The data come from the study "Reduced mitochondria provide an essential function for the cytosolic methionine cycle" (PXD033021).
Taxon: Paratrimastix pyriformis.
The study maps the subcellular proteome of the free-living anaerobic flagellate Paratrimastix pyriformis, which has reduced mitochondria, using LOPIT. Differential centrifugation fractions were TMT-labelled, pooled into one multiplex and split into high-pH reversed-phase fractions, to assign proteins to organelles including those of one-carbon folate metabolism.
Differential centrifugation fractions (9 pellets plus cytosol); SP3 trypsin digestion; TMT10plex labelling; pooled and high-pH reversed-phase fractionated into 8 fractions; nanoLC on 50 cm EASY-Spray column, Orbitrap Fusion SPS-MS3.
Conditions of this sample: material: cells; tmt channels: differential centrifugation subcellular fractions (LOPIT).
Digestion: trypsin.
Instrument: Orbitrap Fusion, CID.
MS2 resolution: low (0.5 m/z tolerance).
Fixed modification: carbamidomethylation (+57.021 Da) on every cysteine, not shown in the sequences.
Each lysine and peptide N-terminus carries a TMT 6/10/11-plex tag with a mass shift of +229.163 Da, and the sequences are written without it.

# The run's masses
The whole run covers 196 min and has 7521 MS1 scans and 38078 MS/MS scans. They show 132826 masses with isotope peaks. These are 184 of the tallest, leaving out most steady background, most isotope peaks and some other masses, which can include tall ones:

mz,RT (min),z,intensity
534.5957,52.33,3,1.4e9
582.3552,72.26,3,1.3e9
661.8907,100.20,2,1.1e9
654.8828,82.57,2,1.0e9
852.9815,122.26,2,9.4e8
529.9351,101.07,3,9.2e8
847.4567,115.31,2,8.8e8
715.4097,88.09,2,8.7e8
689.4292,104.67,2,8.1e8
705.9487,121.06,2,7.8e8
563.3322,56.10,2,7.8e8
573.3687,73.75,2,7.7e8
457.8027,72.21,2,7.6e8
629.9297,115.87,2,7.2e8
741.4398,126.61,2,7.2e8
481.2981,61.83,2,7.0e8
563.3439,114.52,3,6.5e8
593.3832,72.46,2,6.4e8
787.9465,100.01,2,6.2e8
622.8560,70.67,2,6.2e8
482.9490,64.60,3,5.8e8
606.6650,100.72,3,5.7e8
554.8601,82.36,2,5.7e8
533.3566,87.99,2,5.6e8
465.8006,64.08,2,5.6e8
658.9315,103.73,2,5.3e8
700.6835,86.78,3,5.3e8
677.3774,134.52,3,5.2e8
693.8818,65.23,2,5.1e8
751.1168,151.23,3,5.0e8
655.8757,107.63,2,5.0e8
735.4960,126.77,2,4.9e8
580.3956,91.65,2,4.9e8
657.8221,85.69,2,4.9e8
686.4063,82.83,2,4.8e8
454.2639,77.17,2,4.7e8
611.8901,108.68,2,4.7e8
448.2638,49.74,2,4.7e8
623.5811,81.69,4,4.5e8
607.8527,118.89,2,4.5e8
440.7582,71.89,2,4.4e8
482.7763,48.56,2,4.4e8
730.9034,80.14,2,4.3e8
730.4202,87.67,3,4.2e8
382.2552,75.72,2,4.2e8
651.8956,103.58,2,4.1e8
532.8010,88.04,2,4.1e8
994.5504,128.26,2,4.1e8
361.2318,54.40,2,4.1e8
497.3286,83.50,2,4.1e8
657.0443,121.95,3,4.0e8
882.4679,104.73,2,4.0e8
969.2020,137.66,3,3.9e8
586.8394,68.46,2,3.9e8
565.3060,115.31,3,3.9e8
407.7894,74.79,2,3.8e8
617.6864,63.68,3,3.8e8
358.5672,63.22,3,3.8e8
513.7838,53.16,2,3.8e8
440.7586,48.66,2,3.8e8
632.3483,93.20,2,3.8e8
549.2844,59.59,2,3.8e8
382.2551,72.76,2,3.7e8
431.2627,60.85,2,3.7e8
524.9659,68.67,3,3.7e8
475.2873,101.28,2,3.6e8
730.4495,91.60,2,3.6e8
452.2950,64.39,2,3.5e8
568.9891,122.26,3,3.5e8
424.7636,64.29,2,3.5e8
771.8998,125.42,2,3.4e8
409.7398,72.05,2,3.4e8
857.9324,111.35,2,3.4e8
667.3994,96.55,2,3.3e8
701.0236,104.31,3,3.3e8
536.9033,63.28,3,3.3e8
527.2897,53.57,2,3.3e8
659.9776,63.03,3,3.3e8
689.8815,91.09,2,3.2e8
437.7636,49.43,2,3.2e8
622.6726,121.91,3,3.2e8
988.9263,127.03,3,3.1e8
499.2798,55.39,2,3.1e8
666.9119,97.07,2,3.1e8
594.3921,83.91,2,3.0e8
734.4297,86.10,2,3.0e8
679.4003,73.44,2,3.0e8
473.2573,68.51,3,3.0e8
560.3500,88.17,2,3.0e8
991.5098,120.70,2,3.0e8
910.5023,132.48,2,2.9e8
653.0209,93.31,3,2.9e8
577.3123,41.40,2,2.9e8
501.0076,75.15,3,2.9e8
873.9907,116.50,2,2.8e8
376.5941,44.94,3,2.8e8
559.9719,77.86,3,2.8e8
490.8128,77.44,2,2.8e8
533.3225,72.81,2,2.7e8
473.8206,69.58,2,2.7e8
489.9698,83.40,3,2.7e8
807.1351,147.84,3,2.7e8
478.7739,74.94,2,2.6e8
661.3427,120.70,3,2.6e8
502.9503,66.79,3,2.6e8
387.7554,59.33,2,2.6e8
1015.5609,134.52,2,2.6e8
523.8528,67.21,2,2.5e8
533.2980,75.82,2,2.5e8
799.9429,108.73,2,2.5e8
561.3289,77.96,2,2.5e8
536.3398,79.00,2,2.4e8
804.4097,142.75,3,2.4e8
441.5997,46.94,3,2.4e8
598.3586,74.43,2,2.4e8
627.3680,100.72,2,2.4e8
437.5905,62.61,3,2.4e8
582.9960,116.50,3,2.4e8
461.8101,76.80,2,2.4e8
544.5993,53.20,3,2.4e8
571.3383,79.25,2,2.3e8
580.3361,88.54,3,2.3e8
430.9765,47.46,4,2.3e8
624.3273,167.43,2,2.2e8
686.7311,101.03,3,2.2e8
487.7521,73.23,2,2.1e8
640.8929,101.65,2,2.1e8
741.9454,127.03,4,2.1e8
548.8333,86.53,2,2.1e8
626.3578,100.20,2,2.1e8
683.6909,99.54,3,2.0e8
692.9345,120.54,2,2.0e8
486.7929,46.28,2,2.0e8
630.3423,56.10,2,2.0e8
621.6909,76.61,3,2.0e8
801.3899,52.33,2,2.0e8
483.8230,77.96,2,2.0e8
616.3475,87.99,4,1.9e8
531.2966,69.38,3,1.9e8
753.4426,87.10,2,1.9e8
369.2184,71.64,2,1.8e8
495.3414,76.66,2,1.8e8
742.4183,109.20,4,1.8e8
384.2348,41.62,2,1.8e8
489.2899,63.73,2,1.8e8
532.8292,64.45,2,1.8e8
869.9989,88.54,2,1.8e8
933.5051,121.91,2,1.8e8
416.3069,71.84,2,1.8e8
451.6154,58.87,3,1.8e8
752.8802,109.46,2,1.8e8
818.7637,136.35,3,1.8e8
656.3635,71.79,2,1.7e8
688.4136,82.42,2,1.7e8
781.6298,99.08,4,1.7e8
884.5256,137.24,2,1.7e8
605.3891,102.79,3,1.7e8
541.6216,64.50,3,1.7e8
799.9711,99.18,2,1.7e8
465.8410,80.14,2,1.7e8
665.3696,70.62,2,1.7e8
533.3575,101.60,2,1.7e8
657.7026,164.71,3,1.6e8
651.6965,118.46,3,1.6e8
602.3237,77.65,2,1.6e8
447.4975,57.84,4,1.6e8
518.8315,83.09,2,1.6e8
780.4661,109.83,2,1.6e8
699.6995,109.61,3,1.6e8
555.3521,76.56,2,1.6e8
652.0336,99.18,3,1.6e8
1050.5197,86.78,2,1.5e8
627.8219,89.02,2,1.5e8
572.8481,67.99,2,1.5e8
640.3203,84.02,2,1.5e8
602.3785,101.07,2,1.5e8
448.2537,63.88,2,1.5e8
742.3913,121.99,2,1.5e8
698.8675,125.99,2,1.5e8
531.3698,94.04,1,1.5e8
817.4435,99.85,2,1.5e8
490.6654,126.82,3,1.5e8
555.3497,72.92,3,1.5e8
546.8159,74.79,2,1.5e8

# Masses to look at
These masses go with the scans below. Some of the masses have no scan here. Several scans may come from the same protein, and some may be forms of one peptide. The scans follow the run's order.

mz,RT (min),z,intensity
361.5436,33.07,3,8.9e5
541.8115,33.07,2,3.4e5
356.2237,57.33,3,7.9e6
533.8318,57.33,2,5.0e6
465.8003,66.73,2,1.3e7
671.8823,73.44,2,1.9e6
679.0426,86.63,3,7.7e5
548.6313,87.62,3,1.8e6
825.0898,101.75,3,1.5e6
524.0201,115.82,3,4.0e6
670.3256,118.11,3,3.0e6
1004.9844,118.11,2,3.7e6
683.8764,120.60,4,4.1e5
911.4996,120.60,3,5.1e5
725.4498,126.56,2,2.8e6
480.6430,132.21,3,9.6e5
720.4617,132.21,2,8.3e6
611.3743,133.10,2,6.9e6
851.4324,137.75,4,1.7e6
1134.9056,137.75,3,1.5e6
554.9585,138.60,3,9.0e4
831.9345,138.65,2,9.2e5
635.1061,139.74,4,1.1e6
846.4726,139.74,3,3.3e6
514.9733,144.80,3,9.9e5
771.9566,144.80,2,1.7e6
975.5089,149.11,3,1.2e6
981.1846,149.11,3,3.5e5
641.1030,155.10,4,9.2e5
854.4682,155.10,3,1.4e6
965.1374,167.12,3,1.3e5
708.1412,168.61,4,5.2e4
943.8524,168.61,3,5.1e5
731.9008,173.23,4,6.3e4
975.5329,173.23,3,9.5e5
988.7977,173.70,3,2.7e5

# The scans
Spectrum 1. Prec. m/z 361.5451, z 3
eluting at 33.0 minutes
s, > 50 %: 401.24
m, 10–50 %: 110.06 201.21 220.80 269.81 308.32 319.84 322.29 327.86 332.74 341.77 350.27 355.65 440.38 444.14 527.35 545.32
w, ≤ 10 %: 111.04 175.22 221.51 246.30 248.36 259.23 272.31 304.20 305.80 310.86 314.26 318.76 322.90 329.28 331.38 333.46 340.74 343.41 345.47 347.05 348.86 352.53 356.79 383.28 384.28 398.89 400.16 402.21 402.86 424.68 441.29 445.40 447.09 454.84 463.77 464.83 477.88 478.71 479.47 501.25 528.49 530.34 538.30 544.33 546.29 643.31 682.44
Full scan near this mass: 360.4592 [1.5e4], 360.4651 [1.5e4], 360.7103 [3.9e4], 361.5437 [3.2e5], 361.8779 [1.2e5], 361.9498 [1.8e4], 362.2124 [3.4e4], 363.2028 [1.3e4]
Sequence: TLTHPER
Certainty: secure
From: 6-deoxyerythronolide-B synthase EryA1 (PAPYR_2110, A0ABQ8UUU9)
Assignments: 110.06 -> immonium H, 175.22 -> y1+, 201.21 -> y3++, 269.81 -> y4++, 304.20 -> y2+, 332.74 -> b4-H2O++, 341.77 -> b4++, 355.65 -> prec-H2O+++, 401.24 -> y3+, 402.21 -> y3+ M+1, 444.14 -> b2+, 454.84 -> b6++, 527.35 -> b3-H2O+, 528.49 -> b3-H2O+ M+1, 538.30 -> y4+, 545.32 -> b3+, 546.29 -> b3+ M+1, 682.44 -> b4+

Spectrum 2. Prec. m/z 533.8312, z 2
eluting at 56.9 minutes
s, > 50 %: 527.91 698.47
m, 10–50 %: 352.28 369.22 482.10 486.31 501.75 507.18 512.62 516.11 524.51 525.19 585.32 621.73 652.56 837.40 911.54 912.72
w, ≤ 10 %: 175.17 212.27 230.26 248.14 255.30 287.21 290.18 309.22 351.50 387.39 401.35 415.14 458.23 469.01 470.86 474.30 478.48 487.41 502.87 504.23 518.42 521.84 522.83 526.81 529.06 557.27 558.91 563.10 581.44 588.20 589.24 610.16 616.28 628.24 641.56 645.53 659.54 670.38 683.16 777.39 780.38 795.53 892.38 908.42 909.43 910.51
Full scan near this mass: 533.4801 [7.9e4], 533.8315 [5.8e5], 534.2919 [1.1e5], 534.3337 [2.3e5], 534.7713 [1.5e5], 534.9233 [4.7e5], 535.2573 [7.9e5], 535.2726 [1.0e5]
Sequence: GQAVLPPR
Certainty: secure
From: 6-deoxyerythronolide-B synthase EryA1 (PAPYR_2110, A0ABQ8UUU9)
Assignments: 175.17 -> y1+, 287.21 -> b1+, 352.28 -> y3-NH3+, 369.22 -> y3+, 415.14 -> b2+, 458.23 -> a3+, 486.31 -> b3+, 487.41 -> b3+ M+1, 581.44 -> y5+, 585.32 -> b4+, 652.56 -> y6+, 698.47 -> b5+, 777.39 -> b6-H2O+, 795.53 -> b6+

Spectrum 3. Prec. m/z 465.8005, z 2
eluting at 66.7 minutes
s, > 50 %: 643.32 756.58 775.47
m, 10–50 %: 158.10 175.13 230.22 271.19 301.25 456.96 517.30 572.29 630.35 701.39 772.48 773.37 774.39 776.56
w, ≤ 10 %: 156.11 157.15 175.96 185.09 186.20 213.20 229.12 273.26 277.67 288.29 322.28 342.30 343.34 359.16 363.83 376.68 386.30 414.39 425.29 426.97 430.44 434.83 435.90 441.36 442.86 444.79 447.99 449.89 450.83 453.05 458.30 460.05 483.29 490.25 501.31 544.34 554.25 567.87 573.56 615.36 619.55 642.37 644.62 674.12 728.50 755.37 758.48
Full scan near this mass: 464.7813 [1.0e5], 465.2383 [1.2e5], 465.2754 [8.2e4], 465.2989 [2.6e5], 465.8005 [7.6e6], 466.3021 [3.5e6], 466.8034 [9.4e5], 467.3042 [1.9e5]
Sequence: ALSAALR
Certainty: probable
From: 6-deoxyerythronolide-B synthase EryA1 (PAPYR_2110, A0ABQ8UUU9)
Assignments: 158.10 -> y1-NH3+, 175.13 -> y1+, 271.19 -> y2-NH3+, 273.26 -> a1+, 288.29 -> y2+, 301.25 -> b1+, 342.30 -> y3-NH3+, 359.16 -> y3+, 386.30 -> a2+, 414.39 -> b2+, 456.96 -> prec-H2O++, 483.29 -> b3-H2O+, 501.31 -> b3+, 517.30 -> y5+, 544.34 -> a4+, 554.25 -> b4-H2O+, 572.29 -> b4+, 615.36 -> a5+, 630.35 -> y6+, 643.32 -> b5+, 728.50 -> a6+, 756.58 -> b6+

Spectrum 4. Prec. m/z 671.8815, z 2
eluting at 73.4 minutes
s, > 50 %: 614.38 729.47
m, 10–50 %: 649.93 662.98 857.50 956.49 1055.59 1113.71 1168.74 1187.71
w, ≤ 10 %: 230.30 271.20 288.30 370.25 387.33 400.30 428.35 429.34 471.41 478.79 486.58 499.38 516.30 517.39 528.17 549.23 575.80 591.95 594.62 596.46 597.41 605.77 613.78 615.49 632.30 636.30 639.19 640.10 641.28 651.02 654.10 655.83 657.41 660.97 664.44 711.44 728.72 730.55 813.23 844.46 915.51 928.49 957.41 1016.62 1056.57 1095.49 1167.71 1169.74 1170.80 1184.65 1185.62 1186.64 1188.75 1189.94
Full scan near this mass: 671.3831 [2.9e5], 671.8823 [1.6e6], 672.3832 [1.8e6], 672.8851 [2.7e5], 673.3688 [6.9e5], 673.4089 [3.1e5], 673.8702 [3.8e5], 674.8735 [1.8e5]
Sequence: PTADDQVVLR
Certainty: secure
From: 6-deoxyerythronolide-B synthase EryA1 (PAPYR_2110, A0ABQ8UUU9)
Assignments: 271.20 -> y2-NH3+, 288.30 -> y2+, 370.25 -> y3-NH3+, 387.33 -> y3+, 428.35 -> b2+, 471.41 -> a3+, 486.58 -> y4+, 499.38 -> b3+, 614.38 -> b4+ or y5+, 662.98 -> prec-H2O++, 729.47 -> y6+, 730.55 -> y6+ M+1, 844.46 -> y7+, 857.50 -> b6+, 915.51 -> y8+, 928.49 -> a7+, 956.49 -> b7+, 957.41 -> b7+ M+1, 1016.62 -> y9+, 1055.59 -> b8+, 1056.57 -> b8+ M+1, 1168.74 -> b9+, 1169.74 -> b9+ M+1

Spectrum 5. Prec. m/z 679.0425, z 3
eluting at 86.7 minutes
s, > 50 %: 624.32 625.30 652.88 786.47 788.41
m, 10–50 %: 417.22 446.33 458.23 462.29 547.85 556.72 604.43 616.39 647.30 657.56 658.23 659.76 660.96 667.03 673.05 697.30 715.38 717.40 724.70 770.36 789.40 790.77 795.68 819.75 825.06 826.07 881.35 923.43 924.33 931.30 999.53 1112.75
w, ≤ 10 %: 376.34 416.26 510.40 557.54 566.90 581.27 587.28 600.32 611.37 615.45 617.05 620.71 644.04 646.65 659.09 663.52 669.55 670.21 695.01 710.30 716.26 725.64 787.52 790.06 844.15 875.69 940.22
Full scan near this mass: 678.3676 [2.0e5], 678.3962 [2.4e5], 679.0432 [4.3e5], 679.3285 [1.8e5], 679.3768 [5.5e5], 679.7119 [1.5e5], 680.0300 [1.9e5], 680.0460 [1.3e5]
Sequence: TN[Deamidated]GLTAPNIHAQEALVR
Certainty: probable
From: 6-deoxyerythronolide-B synthase EryA1 (PAPYR_2110, A0ABQ8UUU9)
Assignments: 446.33 -> b2+, 458.23 -> y4+, 462.29 -> y8++, 547.85 -> b9-H2O++, 556.72 -> b9++, 566.90 -> y10-H2O++, 587.28 -> y5+, 615.45 -> y11-H2O++, 616.39 -> b4+, 624.32 -> y11++, 660.96 -> b11++, 673.05 -> prec-H2O+++, 710.30 -> y13++, 715.38 -> y6+, 716.26 -> y6+ M+1, 717.40 -> b5+, 786.47 -> y7+, 787.52 -> y7+ M+1, 788.41 -> b6+, 795.68 -> y15++, 825.06 -> b14++, 923.43 -> y8+, 924.33 -> y8+ M+1, 931.30 -> b16++, 999.53 -> b8+, 1112.75 -> b9+

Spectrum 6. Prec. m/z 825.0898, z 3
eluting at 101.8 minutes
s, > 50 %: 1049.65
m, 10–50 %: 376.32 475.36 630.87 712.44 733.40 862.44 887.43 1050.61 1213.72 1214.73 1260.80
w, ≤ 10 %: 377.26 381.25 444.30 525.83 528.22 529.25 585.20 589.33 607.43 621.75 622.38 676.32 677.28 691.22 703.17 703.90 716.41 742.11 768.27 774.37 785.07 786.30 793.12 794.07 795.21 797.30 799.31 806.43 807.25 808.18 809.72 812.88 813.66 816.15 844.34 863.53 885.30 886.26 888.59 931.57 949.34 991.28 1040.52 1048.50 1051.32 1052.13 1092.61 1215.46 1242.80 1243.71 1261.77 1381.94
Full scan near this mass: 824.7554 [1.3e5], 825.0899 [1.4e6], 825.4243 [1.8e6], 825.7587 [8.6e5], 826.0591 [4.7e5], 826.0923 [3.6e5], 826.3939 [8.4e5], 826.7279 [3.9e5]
Sequence: NESDVLYYPATEEGSNVK
Certainty: secure
From: 6-deoxyerythronolide-B synthase EryA1 (PAPYR_2110, A0ABQ8UUU9)
Assignments: 376.32 -> y1+, 377.26 -> y1+ M+1, 475.36 -> y2+, 589.33 -> y3+, 630.87 -> y10++, 676.32 -> y4+, 677.28 -> y4+ M+1, 712.44 -> y11++, 716.41 -> y5-NH3+, 733.40 -> y5+, 774.37 -> b5+, 794.07 -> y12++, 862.44 -> y6+, 863.53 -> y6+ M+1, 887.43 -> b6+, 888.59 -> b6+ M+1, 1049.65 -> b17++, 1092.61 -> y8+, 1213.72 -> b8+, 1214.73 -> b8+ M+1, 1260.80 -> y10+, 1261.77 -> y10+ M+1

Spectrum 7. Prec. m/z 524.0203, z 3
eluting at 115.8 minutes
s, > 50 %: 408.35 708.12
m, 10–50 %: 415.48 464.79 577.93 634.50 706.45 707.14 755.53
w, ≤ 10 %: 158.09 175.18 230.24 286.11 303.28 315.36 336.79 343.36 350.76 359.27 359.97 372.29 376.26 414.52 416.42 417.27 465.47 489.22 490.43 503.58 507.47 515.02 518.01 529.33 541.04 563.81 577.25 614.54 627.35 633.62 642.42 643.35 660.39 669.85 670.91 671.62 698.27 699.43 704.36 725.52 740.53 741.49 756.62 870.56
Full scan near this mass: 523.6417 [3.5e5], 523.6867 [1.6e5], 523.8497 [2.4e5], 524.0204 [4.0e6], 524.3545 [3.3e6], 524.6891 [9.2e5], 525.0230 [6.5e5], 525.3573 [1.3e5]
Sequence: LKDLIIIAGR
Certainty: secure
From: 6-deoxyerythronolide-B synthase EryA1 (PAPYR_2110, A0ABQ8UUU9)
Assignments: 175.18 -> y1+, 343.36 -> b1+, 350.76 -> b2++, 408.35 -> b3++, 464.79 -> b4++, 518.01 -> prec-H2O+++, 529.33 -> y5+, 577.93 -> b6++, 614.54 -> y9++, 634.50 -> b7++, 642.42 -> y6+, 643.35 -> y6+ M+1, 669.85 -> b8++, 755.53 -> y7+, 756.62 -> y7+ M+1, 870.56 -> y8+

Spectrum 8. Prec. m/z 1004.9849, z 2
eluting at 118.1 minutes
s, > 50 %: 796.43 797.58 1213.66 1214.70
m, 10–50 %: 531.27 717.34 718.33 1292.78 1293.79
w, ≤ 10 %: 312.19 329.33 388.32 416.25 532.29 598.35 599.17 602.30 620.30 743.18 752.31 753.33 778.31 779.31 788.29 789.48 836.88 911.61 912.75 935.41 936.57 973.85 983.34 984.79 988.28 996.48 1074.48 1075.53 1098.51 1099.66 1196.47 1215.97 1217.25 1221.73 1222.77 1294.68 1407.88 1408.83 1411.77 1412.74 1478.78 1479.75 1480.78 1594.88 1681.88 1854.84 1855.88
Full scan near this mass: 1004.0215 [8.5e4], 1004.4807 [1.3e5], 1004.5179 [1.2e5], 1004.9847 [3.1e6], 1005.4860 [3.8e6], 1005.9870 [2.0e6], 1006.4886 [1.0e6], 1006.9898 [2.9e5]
Sequence: WDADAFYDPTPATPGR
Certainty: secure
From: 6-deoxyerythronolide-B synthase EryA1 (PAPYR_2110, A0ABQ8UUU9)
Assignments: 329.33 -> y3+, 416.25 -> b1+, 531.27 -> b2+, 532.29 -> b2+ M+1, 598.35 -> y6+, 602.30 -> b3+, 717.34 -> b4+, 718.33 -> b4+ M+1, 778.31 -> y8-H2O+, 779.31 -> y8-NH3+, 788.29 -> b5+, 789.48 -> b5+ M+1, 796.43 -> y8+, 797.58 -> y8+ M+1, 911.61 -> y9+, 912.75 -> y9+ M+1, 935.41 -> b6+, 1098.51 -> b7+, 1213.66 -> b8+, 1292.78 -> y12+ or b9-H2O+, 1478.78 -> y14+

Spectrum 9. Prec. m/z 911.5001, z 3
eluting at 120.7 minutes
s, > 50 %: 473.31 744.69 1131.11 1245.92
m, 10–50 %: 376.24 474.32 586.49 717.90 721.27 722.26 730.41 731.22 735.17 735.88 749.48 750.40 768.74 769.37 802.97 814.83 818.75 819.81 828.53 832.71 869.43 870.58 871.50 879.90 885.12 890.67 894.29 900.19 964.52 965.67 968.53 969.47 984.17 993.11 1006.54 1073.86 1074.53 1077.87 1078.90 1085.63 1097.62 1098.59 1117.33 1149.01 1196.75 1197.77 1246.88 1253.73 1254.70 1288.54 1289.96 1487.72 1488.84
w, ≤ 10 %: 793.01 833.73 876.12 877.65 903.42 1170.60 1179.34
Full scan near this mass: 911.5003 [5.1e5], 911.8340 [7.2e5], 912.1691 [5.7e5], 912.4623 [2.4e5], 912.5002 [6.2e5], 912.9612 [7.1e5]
Sequence: GGYTNFVEVGPHPALSQYLPK
Certainty: secure
From: 6-deoxyerythronolide-B synthase EryA1 (PAPYR_2110, A0ABQ8UUU9)
Assignments: 376.24 -> y1+, 473.31 -> y2+, 474.32 -> y2+ M+1, 586.49 -> y3+, 722.26 -> b5+, 744.69 -> b12++, 749.48 -> y4+, 750.40 -> y4+ M+1, 793.01 -> b13++, 818.75 -> y13++, 828.53 -> b14++, 869.43 -> b6+, 870.58 -> b6+ M+1, 876.12 -> b15-H2O++, 877.65 -> y5+, 885.12 -> b15++, 964.52 -> y6+, 965.67 -> y6+ M+1, 968.53 -> b7+, 969.47 -> b7+ M+1, 1074.53 -> b18++, 1097.62 -> b8+, 1098.59 -> b8+ M+1, 1179.34 -> b20++, 1196.75 -> b9+, 1197.77 -> b9+ M+1, 1245.92 -> y9+, 1246.88 -> y9+ M+1, 1253.73 -> b10+, 1254.70 -> b10+ M+1, 1487.72 -> b12+

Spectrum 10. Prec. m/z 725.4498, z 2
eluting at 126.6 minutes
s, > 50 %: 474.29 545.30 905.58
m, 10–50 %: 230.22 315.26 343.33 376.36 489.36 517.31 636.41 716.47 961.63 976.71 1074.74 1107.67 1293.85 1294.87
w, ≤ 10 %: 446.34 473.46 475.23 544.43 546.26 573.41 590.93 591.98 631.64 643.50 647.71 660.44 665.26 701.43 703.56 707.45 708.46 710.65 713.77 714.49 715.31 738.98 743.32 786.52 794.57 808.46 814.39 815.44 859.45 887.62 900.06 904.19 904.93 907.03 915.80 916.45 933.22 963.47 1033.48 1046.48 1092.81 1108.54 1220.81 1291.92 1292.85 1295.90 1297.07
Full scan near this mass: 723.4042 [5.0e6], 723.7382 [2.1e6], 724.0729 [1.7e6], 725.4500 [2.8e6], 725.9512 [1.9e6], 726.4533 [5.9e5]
Sequence: LMAPTAFLK
Certainty: secure
From: 6-deoxyerythronolide-B synthase EryA1 (PAPYR_2110, A0ABQ8UUU9)
Assignments: 315.26 -> a1+, 343.33 -> b1+, 376.36 -> y1+, 446.34 -> a2+, 474.29 -> b2+, 475.23 -> b2+ M+1, 489.36 -> y2+, 517.31 -> a3+, 545.30 -> b3+, 546.26 -> b3+ M+1, 636.41 -> y3+, 707.45 -> y4+, 708.46 -> y4+ M+1, 716.47 -> prec-H2O++, 743.32 -> b5+, 786.52 -> a6+, 808.46 -> y5+, 814.39 -> b6+, 815.44 -> b6+ M+1, 887.62 -> y6-H2O+, 905.58 -> y6+, 961.63 -> b7+, 976.71 -> y7+, 1074.74 -> b8+, 1107.67 -> y8+, 1108.54 -> y8+ M+1

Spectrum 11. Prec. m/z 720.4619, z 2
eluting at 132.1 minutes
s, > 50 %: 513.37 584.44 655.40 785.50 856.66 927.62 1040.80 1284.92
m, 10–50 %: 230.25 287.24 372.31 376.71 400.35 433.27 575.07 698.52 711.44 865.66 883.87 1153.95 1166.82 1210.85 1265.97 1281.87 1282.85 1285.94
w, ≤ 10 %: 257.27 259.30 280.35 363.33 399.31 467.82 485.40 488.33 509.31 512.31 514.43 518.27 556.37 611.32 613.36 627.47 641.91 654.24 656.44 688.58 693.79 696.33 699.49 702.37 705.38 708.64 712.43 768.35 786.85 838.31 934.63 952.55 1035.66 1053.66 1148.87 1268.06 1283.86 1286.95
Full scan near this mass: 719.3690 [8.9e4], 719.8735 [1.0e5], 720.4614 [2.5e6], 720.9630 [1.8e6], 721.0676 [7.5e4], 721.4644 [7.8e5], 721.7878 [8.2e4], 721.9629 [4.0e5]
Sequence: GLLAAPLSTLVR
Certainty: secure
From: 6-deoxyerythronolide-B synthase EryA1 (PAPYR_2110, A0ABQ8UUU9)
Assignments: 257.27 -> y2-NH3+, 259.30 -> a1+, 287.24 -> b1+, 372.31 -> a2+, 400.35 -> b2+, 485.40 -> a3+, 488.33 -> y4+, 513.37 -> b3+, 514.43 -> b3+ M+1, 556.37 -> a4+, 584.44 -> b4+, 627.47 -> a5+, 655.40 -> b5+, 656.44 -> b5+ M+1, 688.58 -> y6+, 711.44 -> prec-H2O++, 785.50 -> y7+, 856.66 -> y8+, 865.66 -> b7+, 927.62 -> y9+, 934.63 -> b8-H2O+, 952.55 -> b8+, 1035.66 -> b9-H2O+, 1040.80 -> y10+, 1053.66 -> b9+, 1148.87 -> b10-H2O+, 1153.95 -> y11+, 1166.82 -> b10+, 1265.97 -> b11+

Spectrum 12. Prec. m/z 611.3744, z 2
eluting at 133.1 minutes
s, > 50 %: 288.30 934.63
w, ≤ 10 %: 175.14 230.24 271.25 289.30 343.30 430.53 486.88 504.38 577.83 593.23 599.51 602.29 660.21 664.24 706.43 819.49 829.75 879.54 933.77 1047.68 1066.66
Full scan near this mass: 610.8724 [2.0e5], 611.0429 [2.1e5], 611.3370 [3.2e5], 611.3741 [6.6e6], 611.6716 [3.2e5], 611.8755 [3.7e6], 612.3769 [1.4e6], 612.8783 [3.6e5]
Sequence: LSYLLDLR
Certainty: secure
From: 6-deoxyerythronolide-B synthase EryA1 (PAPYR_2110, A0ABQ8UUU9)
Assignments: 175.14 -> y1+, 271.25 -> y2-NH3+, 288.30 -> y2+, 343.30 -> b1+, 593.23 -> b3+, 706.43 -> b4+, 819.49 -> b5+, 879.54 -> y7+, 934.63 -> b6+, 1047.68 -> b7+

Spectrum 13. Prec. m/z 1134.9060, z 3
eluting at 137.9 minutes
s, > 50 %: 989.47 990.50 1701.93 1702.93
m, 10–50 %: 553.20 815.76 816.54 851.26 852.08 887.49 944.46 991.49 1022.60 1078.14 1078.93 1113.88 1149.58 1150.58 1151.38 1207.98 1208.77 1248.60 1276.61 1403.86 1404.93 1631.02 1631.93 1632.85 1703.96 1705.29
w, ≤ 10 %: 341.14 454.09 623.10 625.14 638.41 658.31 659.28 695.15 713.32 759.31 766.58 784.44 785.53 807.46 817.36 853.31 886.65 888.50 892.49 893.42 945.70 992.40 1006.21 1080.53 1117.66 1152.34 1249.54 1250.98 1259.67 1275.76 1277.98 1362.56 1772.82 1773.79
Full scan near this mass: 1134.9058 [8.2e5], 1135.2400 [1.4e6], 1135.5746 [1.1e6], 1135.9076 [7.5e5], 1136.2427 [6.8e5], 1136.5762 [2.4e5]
Sequence: VVMVTQGPAYQQVAPDQIVCPPTAEDFGR
Certainty: probable
From: 6-deoxyerythronolide-B synthase EryA1 (PAPYR_2110, A0ABQ8UUU9)
Assignments: 625.14 -> y11++, 658.31 -> b4+, 759.31 -> b5+, 851.26 -> y15++ or b14++, 892.49 -> y8+, 944.46 -> b7+, 989.47 -> y9+, 990.50 -> y9+ M+1, 1078.14 -> b18++, 1149.58 -> y10+, 1150.58 -> y10+ M+1, 1207.98 -> b20++, 1248.60 -> y11+, 1249.54 -> y11+ M+1, 1275.76 -> b10+, 1403.86 -> b11+, 1404.93 -> b11+ M+1, 1631.02 -> b13+, 1631.93 -> b13+ M+1, 1701.93 -> b14+ or y15+, 1772.82 -> y16+, 1773.79 -> y16+ M+1

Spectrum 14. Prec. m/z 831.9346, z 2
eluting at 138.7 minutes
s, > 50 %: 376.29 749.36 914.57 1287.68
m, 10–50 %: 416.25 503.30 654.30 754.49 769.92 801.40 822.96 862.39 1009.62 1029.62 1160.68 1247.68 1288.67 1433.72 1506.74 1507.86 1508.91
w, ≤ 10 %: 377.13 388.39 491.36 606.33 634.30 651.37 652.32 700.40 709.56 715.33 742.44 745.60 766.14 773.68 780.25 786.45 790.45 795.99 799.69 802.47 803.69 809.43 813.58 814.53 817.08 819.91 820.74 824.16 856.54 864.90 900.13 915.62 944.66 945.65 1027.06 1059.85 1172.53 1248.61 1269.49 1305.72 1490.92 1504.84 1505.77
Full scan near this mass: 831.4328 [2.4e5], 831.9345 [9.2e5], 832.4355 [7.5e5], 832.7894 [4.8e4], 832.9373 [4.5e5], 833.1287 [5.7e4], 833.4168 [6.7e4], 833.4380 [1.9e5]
Sequence: WSMDLFYDK
Certainty: secure
From: 6-deoxyerythronolide-B synthase EryA1 (PAPYR_2110, A0ABQ8UUU9)
Assignments: 376.29 -> y1+, 377.13 -> y1+ M+1, 388.39 -> a1+, 416.25 -> b1+, 491.36 -> y2+, 503.30 -> b2+, 606.33 -> a3+, 634.30 -> b3+, 654.30 -> y3+, 749.36 -> b4+, 801.40 -> y4+, 802.47 -> y4+ M+1, 822.96 -> prec-H2O++, 862.39 -> b5+, 914.57 -> y5+, 915.62 -> y5+ M+1, 1009.62 -> b6+, 1029.62 -> y6+, 1160.68 -> y7+, 1172.53 -> b7+, 1247.68 -> y8+, 1248.61 -> y8+ M+1, 1269.49 -> b8-H2O+, 1287.68 -> b8+, 1288.67 -> b8+ M+1

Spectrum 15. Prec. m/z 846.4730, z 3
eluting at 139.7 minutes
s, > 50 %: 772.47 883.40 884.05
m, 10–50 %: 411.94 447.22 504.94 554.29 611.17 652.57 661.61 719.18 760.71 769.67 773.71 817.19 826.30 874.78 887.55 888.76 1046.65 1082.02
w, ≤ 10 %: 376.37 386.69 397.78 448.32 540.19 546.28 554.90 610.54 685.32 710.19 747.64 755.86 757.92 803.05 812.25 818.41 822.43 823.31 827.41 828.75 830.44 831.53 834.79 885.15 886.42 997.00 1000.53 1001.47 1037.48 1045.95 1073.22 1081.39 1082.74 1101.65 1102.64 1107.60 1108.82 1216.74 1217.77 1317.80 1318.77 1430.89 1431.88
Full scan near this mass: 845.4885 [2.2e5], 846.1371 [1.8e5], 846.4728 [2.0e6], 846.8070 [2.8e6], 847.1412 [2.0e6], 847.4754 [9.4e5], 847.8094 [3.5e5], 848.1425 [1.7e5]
Sequence: DVAGLHWVLTDTLDPEVAK
Certainty: secure
From: 6-deoxyerythronolide-B synthase EryA1 (PAPYR_2110, A0ABQ8UUU9)
Assignments: 376.37 -> y1+, 386.69 -> y5++, 411.94 -> b6++, 447.22 -> y2+, 448.32 -> y2+ M+1, 504.94 -> b7++, 546.28 -> y3+, 554.29 -> b4-H2O+ or b8++, 611.17 -> b9++, 652.57 -> b10-H2O++, 661.61 -> b10++, 685.32 -> b5+, 719.18 -> b11++, 760.71 -> b12-H2O++, 769.67 -> b12++, 772.47 -> y5+, 817.19 -> b13-H2O++, 822.43 -> b6+, 823.31 -> b6+ M+1, 826.30 -> b13++, 874.78 -> b14-H2O++, 883.40 -> b14++, 887.55 -> y6+, 1000.53 -> y7+, 1001.47 -> y7+ M+1, 1045.95 -> b17++, 1082.02 -> b18++, 1101.65 -> y8+, 1102.64 -> y8+ M+1, 1107.60 -> b8+, 1216.74 -> y9+, 1217.77 -> y9+ M+1, 1317.80 -> y10+, 1318.77 -> y10+ M+1, 1430.89 -> y11+, 1431.88 -> y11+ M+1

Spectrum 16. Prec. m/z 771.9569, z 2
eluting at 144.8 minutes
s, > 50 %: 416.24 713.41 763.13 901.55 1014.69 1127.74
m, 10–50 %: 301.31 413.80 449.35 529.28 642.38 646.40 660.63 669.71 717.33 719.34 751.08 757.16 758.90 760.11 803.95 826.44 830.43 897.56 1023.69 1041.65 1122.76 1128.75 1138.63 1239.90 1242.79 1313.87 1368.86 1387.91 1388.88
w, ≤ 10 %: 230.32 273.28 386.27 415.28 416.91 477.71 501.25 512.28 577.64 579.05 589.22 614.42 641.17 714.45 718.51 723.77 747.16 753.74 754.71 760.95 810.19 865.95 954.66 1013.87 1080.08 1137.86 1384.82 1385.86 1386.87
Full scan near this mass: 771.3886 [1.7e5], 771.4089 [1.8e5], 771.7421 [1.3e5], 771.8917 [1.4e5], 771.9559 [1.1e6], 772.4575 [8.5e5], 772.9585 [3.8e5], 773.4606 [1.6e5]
Sequence: ADLLALAGSVVER
Certainty: secure
From: 6-deoxyerythronolide-B synthase EryA1 (PAPYR_2110, A0ABQ8UUU9)
Assignments: 273.28 -> a1+, 301.31 -> b1+, 386.27 -> y3-NH3+, 416.24 -> b2+, 501.25 -> a3+, 512.28 -> b3-NH3+, 529.28 -> b3+, 589.22 -> y5+, 614.42 -> a4+, 642.38 -> b4+, 646.40 -> y6+, 713.41 -> b5+, 714.45 -> b5+ M+1, 717.33 -> y7+, 718.51 -> y7+ M+1, 763.13 -> prec-H2O++, 826.44 -> b6+, 830.43 -> y8+, 897.56 -> b7+, 901.55 -> y9+, 954.66 -> b8+, 1014.69 -> y10+, 1023.69 -> b9-H2O+, 1041.65 -> b9+, 1122.76 -> b10-H2O+, 1127.74 -> y11+, 1128.75 -> y11+ M+1, 1239.90 -> b11+, 1242.79 -> y12+, 1368.86 -> b12+

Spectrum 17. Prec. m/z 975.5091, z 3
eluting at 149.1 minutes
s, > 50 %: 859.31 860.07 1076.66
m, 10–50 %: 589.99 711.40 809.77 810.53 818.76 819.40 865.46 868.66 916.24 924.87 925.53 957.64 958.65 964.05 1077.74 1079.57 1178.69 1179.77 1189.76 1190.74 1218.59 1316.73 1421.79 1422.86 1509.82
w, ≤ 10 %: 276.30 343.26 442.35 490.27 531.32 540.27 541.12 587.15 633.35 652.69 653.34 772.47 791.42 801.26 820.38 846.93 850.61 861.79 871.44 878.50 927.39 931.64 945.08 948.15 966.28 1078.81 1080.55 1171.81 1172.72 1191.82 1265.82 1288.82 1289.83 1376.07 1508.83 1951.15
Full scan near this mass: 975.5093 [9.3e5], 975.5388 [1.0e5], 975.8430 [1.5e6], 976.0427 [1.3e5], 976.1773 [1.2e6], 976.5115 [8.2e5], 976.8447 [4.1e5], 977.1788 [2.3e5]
Sequence: TGECGMTIVSGVNTVLTPSGMITLTR
Certainty: secure
From: 6-deoxyerythronolide-B synthase EryA1 (PAPYR_2110, A0ABQ8UUU9)
Assignments: 276.30 -> y2+, 490.27 -> y4+, 589.99 -> b9++, 633.35 -> b10++, 711.40 -> b12++, 791.42 -> y7+, 818.76 -> b14++, 859.31 -> b15-H2O++, 865.46 -> b6+, 868.66 -> b15++, 878.50 -> y8+, 916.24 -> b16-H2O++, 924.87 -> b16++, 957.64 -> y9-H2O+, 958.65 -> y9-H2O+ M+1, 1076.66 -> y10+, 1077.74 -> y10+ M+1, 1079.57 -> b8+, 1080.55 -> b8+ M+1, 1171.81 -> y11-H2O+, 1172.72 -> y11-NH3+, 1178.69 -> b9+, 1179.77 -> b9+ M+1, 1189.76 -> y11+, 1190.74 -> y11+ M+1, 1218.59 -> b22++, 1265.82 -> b10+, 1288.82 -> y12+, 1289.83 -> y12+ M+1, 1376.07 -> b25++, 1421.79 -> b12+, 1422.86 -> b12+ M+1

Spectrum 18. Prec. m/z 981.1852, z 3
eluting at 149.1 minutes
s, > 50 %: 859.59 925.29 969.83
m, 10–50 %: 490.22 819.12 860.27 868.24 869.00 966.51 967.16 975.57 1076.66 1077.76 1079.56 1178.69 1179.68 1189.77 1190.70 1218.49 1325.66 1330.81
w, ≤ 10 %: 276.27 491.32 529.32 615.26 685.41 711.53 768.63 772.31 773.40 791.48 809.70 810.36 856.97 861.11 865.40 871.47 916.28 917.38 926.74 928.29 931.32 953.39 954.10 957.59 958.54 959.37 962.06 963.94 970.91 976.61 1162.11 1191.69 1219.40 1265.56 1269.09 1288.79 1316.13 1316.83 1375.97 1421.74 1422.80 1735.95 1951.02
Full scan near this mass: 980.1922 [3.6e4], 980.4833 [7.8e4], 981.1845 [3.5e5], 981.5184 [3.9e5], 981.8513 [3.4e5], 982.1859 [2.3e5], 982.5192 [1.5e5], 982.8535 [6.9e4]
Sequence: TGECGMTIVSGVNTVLTPSGM[Oxidation]ITLTR with an M+1 precursor
Certainty: favoured
From: 6-deoxyerythronolide-B synthase EryA1 (PAPYR_2110, A0ABQ8UUU9), if the peptide is right
Assignments: 276.27 -> y2+, 490.22 -> y4+, 491.32 -> y4+ M+1, 768.63 -> b13++, 819.12 -> b14++, 859.59 -> b15-H2O++, 865.40 -> b6+, 868.24 -> b15++, 925.29 -> b16++, 966.51 -> b7+, 975.57 -> b17++, 1079.56 -> b8+, 1178.69 -> b9+, 1179.68 -> b9+ M+1, 1265.56 -> b10+, 1421.74 -> b12+, 1422.80 -> b12+ M+1, 1735.95 -> b15+

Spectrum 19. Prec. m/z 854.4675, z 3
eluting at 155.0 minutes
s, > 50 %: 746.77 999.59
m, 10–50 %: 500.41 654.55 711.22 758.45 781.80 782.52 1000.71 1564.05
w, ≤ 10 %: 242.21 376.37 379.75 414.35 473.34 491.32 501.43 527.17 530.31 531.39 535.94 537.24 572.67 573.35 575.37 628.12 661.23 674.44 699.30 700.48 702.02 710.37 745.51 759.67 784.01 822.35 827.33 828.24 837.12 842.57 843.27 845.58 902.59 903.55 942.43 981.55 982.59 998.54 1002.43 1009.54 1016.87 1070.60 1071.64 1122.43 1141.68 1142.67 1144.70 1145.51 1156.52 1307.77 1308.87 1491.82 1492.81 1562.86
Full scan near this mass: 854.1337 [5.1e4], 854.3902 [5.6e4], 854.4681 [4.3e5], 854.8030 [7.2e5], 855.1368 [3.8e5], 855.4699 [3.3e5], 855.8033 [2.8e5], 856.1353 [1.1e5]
Sequence: ATLLAQMDAYLAAPGSPMGPK
Certainty: secure
From: 6-deoxyerythronolide-B synthase EryA1 (PAPYR_2110, A0ABQ8UUU9)
Assignments: 379.75 -> y5++, 473.34 -> y2+, 500.41 -> y8++, 530.31 -> y3+, 531.39 -> y3+ M+1, 535.94 -> y9++, 628.12 -> y11++, 654.55 -> b10++, 702.02 -> b11-H2O++, 711.22 -> b11++, 746.77 -> b12++, 758.45 -> y5+, 781.80 -> b13++, 845.58 -> y6+, 999.59 -> y8+, 1000.71 -> y8+ M+1, 1070.60 -> y9+, 1141.68 -> y10+, 1142.67 -> y10+ M+1, 1144.70 -> b9+, 1145.51 -> b9+ M+1, 1307.77 -> b10+, 1308.87 -> b10+ M+1, 1491.82 -> b12+, 1562.86 -> b13+

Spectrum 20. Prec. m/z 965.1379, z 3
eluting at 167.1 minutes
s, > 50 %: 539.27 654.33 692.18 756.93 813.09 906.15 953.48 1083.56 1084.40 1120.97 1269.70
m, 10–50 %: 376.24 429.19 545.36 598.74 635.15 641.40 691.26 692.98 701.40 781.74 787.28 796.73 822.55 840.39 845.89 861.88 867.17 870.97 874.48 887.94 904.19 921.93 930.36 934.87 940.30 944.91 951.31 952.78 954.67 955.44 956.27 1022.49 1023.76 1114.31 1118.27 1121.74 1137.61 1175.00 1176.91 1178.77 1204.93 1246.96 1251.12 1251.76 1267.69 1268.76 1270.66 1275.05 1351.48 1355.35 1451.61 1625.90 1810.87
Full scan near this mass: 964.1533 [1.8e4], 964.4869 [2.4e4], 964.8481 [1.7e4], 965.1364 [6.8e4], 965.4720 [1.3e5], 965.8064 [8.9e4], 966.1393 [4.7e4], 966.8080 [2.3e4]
Sequence: M[Oxidation]NTVMGGFLADEIWDQWDYK
Certainty: favoured
Runners-up: MNTVM[Oxidation]GGFLADEIWDQWDYK (outside chance)
From: 6-deoxyerythronolide-B synthase EryA1 (PAPYR_2110, A0ABQ8UUU9)
Assignments, taking the likeliest candidate: 376.24 -> y1+, 539.27 -> y2+, 654.33 -> y3+, 691.26 -> b4+, 692.18 -> b11++, 813.09 -> b13++, 822.55 -> b5+, 840.39 -> y4+, 906.15 -> y12++ or b14++, 1083.56 -> y6+ or b8+, 1120.97 -> b17++, 1267.69 -> b10+, 1269.70 -> y7+, 1270.66 -> y7+ M+1, 1810.87 -> y12+ or b14+

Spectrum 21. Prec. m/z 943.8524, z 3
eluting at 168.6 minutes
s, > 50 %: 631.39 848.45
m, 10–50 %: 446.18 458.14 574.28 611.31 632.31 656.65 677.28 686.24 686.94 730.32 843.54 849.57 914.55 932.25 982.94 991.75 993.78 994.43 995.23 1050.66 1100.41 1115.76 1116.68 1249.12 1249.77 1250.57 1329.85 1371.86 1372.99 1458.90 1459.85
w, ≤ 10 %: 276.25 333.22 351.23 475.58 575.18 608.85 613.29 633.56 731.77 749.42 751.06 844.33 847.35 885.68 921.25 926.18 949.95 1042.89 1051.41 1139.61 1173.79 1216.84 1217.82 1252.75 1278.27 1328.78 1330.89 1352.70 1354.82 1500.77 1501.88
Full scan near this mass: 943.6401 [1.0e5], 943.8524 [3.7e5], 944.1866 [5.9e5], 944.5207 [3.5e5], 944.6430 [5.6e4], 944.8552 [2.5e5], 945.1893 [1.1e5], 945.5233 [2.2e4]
Sequence: LDYQVPGITIEPTMQALVGQLGTR
Certainty: secure
From: 6-deoxyerythronolide-B synthase EryA1 (PAPYR_2110, A0ABQ8UUU9)
Assignments: 276.25 -> y2+, 333.22 -> y3+, 446.18 -> y4+, 458.14 -> b2+ or y9++, 574.28 -> y5+, 613.29 -> y6-H2O+, 631.39 -> y6+, 632.31 -> y6+ M+1, 686.24 -> y13++, 730.32 -> y7+, 749.42 -> b4+, 751.06 -> y14++, 843.54 -> y8+, 848.45 -> b5+, 849.57 -> b5+ M+1, 885.68 -> b14-H2O++, 914.55 -> y9+ or y17++, 991.75 -> y19++, 994.43 -> b16++, 1050.66 -> b17++, 1100.41 -> b18++, 1115.76 -> b8+, 1116.68 -> b8+ M+1, 1173.79 -> y11+, 1216.84 -> b9+, 1249.12 -> b21++, 1329.85 -> b10+, 1330.89 -> b10+ M+1, 1371.86 -> y13+, 1372.99 -> y13+ M+1, 1458.90 -> b11+, 1459.85 -> b11+ M+1, 1500.77 -> y14+, 1501.88 -> y14+ M+1

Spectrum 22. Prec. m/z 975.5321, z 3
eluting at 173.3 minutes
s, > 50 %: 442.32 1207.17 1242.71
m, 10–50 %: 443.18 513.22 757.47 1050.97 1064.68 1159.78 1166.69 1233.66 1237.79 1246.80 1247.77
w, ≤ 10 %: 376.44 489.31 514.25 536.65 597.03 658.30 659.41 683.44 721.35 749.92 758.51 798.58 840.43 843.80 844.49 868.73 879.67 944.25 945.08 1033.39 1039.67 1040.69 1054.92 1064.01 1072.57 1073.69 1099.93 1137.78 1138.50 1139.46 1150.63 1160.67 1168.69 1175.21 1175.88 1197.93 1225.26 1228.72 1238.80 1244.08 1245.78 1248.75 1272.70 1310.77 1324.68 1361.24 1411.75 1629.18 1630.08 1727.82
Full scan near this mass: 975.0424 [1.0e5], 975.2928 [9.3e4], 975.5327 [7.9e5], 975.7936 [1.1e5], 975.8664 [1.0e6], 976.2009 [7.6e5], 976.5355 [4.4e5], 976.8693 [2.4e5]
Sequence: VDTLVSDLSSPTALQEQLDGLAPGLR
Certainty: secure
From: 6-deoxyerythronolide-B synthase EryA1 (PAPYR_2110, A0ABQ8UUU9)
Assignments: 442.32 -> y4+, 443.18 -> y4+ M+1, 513.22 -> y5+, 514.25 -> y5+ M+1, 658.30 -> b4+, 659.41 -> b4+ M+1, 683.44 -> y7+, 757.47 -> b5+, 798.58 -> y8+, 844.49 -> b6+, 1039.67 -> y10+, 1064.01 -> b18++, 1072.57 -> b8+, 1073.69 -> b8+ M+1, 1159.78 -> b9+, 1160.67 -> b9+ M+1, 1168.69 -> y11+, 1228.72 -> b10-H2O+, 1246.80 -> b10+, 1247.77 -> b10+ M+1

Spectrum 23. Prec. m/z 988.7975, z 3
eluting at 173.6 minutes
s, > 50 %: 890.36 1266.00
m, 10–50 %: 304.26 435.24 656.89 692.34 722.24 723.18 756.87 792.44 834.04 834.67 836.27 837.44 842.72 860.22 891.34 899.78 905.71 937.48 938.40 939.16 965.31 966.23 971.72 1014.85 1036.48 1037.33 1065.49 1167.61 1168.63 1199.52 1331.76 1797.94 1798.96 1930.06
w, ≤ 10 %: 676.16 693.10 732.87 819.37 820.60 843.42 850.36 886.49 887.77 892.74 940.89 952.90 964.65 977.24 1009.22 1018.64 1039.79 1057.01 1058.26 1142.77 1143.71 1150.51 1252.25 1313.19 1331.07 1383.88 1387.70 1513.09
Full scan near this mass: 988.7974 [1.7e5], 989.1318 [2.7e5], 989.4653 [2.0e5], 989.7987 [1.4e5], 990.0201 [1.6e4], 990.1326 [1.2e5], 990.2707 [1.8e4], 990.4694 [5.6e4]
Sequence: NCFAPCYGLAEATLMVTCQIMER
Certainty: secure
From: 6-deoxyerythronolide-B synthase EryA1 (PAPYR_2110, A0ABQ8UUU9)
Assignments: 304.26 -> y2+, 435.24 -> y3+, 656.89 -> b9++, 692.34 -> b10++, 722.24 -> b4+, 723.18 -> b4+ M+1, 756.87 -> b11++, 792.44 -> b12++, 819.37 -> b5+ or y6-NH3+, 834.04 -> b13-H2O++, 836.27 -> y6+, 837.44 -> y6+ M+1, 890.36 -> b14-H2O++, 899.78 -> b14++, 937.48 -> y7+, 938.40 -> y7+ M+1, 965.31 -> b15++, 1014.85 -> b16++, 1018.64 -> y8-H2O+, 1036.48 -> y8+, 1037.33 -> y8+ M+1, 1150.51 -> y9-NH3+, 1167.61 -> y9+, 1168.63 -> y9+ M+1, 1199.52 -> b8+, 1266.00 -> b20++, 1331.07 -> b21++, 1383.88 -> b10+, 1797.94 -> b14+, 1798.96 -> b14+ M+1

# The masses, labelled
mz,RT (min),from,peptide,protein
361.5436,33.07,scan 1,TLTHPER,6-deoxyerythronolide-B synthase EryA1 (A0ABQ8UUU9)
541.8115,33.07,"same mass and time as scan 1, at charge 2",TLTHPER,6-deoxyerythronolide-B synthase EryA1 (A0ABQ8UUU9)
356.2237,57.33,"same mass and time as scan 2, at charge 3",GQAVLPPR,6-deoxyerythronolide-B synthase EryA1 (A0ABQ8UUU9)
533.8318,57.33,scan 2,GQAVLPPR,6-deoxyerythronolide-B synthase EryA1 (A0ABQ8UUU9)
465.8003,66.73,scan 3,ALSAALR,6-deoxyerythronolide-B synthase EryA1 (A0ABQ8UUU9)
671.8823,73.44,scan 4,PTADDQVVLR,6-deoxyerythronolide-B synthase EryA1 (A0ABQ8UUU9)
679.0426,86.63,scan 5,TN[Deamidated]GLTAPNIHAQEALVR,6-deoxyerythronolide-B synthase EryA1 (A0ABQ8UUU9)
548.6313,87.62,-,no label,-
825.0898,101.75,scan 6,NESDVLYYPATEEGSNVK,6-deoxyerythronolide-B synthase EryA1 (A0ABQ8UUU9)
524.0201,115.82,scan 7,LKDLIIIAGR,6-deoxyerythronolide-B synthase EryA1 (A0ABQ8UUU9)
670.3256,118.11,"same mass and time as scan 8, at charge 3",WDADAFYDPTPATPGR,6-deoxyerythronolide-B synthase EryA1 (A0ABQ8UUU9)
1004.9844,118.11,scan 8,WDADAFYDPTPATPGR,6-deoxyerythronolide-B synthase EryA1 (A0ABQ8UUU9)
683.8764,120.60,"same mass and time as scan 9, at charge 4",GGYTNFVEVGPHPALSQYLPK,6-deoxyerythronolide-B synthase EryA1 (A0ABQ8UUU9)
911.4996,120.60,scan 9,GGYTNFVEVGPHPALSQYLPK,6-deoxyerythronolide-B synthase EryA1 (A0ABQ8UUU9)
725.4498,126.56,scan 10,LMAPTAFLK,6-deoxyerythronolide-B synthase EryA1 (A0ABQ8UUU9)
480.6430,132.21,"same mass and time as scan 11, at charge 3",GLLAAPLSTLVR,6-deoxyerythronolide-B synthase EryA1 (A0ABQ8UUU9)
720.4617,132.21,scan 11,GLLAAPLSTLVR,6-deoxyerythronolide-B synthase EryA1 (A0ABQ8UUU9)
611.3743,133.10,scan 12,LSYLLDLR,6-deoxyerythronolide-B synthase EryA1 (A0ABQ8UUU9)
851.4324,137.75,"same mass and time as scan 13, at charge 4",VVMVTQGPAYQQVAPDQIVCPPTAEDFGR,6-deoxyerythronolide-B synthase EryA1 (A0ABQ8UUU9)
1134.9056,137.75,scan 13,VVMVTQGPAYQQVAPDQIVCPPTAEDFGR,6-deoxyerythronolide-B synthase EryA1 (A0ABQ8UUU9)
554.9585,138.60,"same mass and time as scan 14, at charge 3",WSMDLFYDK,6-deoxyerythronolide-B synthase EryA1 (A0ABQ8UUU9)
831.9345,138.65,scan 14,WSMDLFYDK,6-deoxyerythronolide-B synthase EryA1 (A0ABQ8UUU9)
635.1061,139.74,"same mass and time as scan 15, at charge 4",DVAGLHWVLTDTLDPEVAK,6-deoxyerythronolide-B synthase EryA1 (A0ABQ8UUU9)
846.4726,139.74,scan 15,DVAGLHWVLTDTLDPEVAK,6-deoxyerythronolide-B synthase EryA1 (A0ABQ8UUU9)
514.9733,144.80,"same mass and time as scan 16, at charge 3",ADLLALAGSVVER,6-deoxyerythronolide-B synthase EryA1 (A0ABQ8UUU9)
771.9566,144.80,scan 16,ADLLALAGSVVER,6-deoxyerythronolide-B synthase EryA1 (A0ABQ8UUU9)
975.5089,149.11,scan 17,TGECGMTIVSGVNTVLTPSGMITLTR,6-deoxyerythronolide-B synthase EryA1 (A0ABQ8UUU9)
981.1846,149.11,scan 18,TGECGMTIVSGVNTVLTPSGM[Oxidation]ITLTR with an M+1 precursor (uncertain),"6-deoxyerythronolide-B synthase EryA1 (A0ABQ8UUU9), if the peptide is right"
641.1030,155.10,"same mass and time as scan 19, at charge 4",ATLLAQMDAYLAAPGSPMGPK,6-deoxyerythronolide-B synthase EryA1 (A0ABQ8UUU9)
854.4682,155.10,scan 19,ATLLAQMDAYLAAPGSPMGPK,6-deoxyerythronolide-B synthase EryA1 (A0ABQ8UUU9)
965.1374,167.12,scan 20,M[Oxidation]NTVMGGFLADEIWDQWDYK (site uncertain),6-deoxyerythronolide-B synthase EryA1 (A0ABQ8UUU9)
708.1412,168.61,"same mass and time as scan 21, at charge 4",LDYQVPGITIEPTMQALVGQLGTR,6-deoxyerythronolide-B synthase EryA1 (A0ABQ8UUU9)
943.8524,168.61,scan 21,LDYQVPGITIEPTMQALVGQLGTR,6-deoxyerythronolide-B synthase EryA1 (A0ABQ8UUU9)
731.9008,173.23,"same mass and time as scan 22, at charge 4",VDTLVSDLSSPTALQEQLDGLAPGLR,6-deoxyerythronolide-B synthase EryA1 (A0ABQ8UUU9)
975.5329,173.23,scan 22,VDTLVSDLSSPTALQEQLDGLAPGLR,6-deoxyerythronolide-B synthase EryA1 (A0ABQ8UUU9)
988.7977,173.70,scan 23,NCFAPCYGLAEATLMVTCQIMER,6-deoxyerythronolide-B synthase EryA1 (A0ABQ8UUU9)

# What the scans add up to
- Scans 1, 2, 3, 4, 5, 6, 7, 8, 9, 10, 11, 12, 13, 14, 15, 16, 17, 19, 20, 21, 22 and 23: 22 peptides of 6-deoxyerythronolide-B synthase EryA1 (PAPYR_2110, A0ABQ8UUU9). These scans cover residues 152-170, 252-260, 334-356, 371-388, 466-475, 777-812, 1092-1108, 1141-1147, 1335-1341, 1350-1370, 1657-1677, 1721-1732, 1829-1870, 1998-2007, 2108-2133, 2468-2476, 2582-2589, 2615-2640, 2942-2949 and 2957-2980 of its 6229 residues. Scan 18 may belong here too.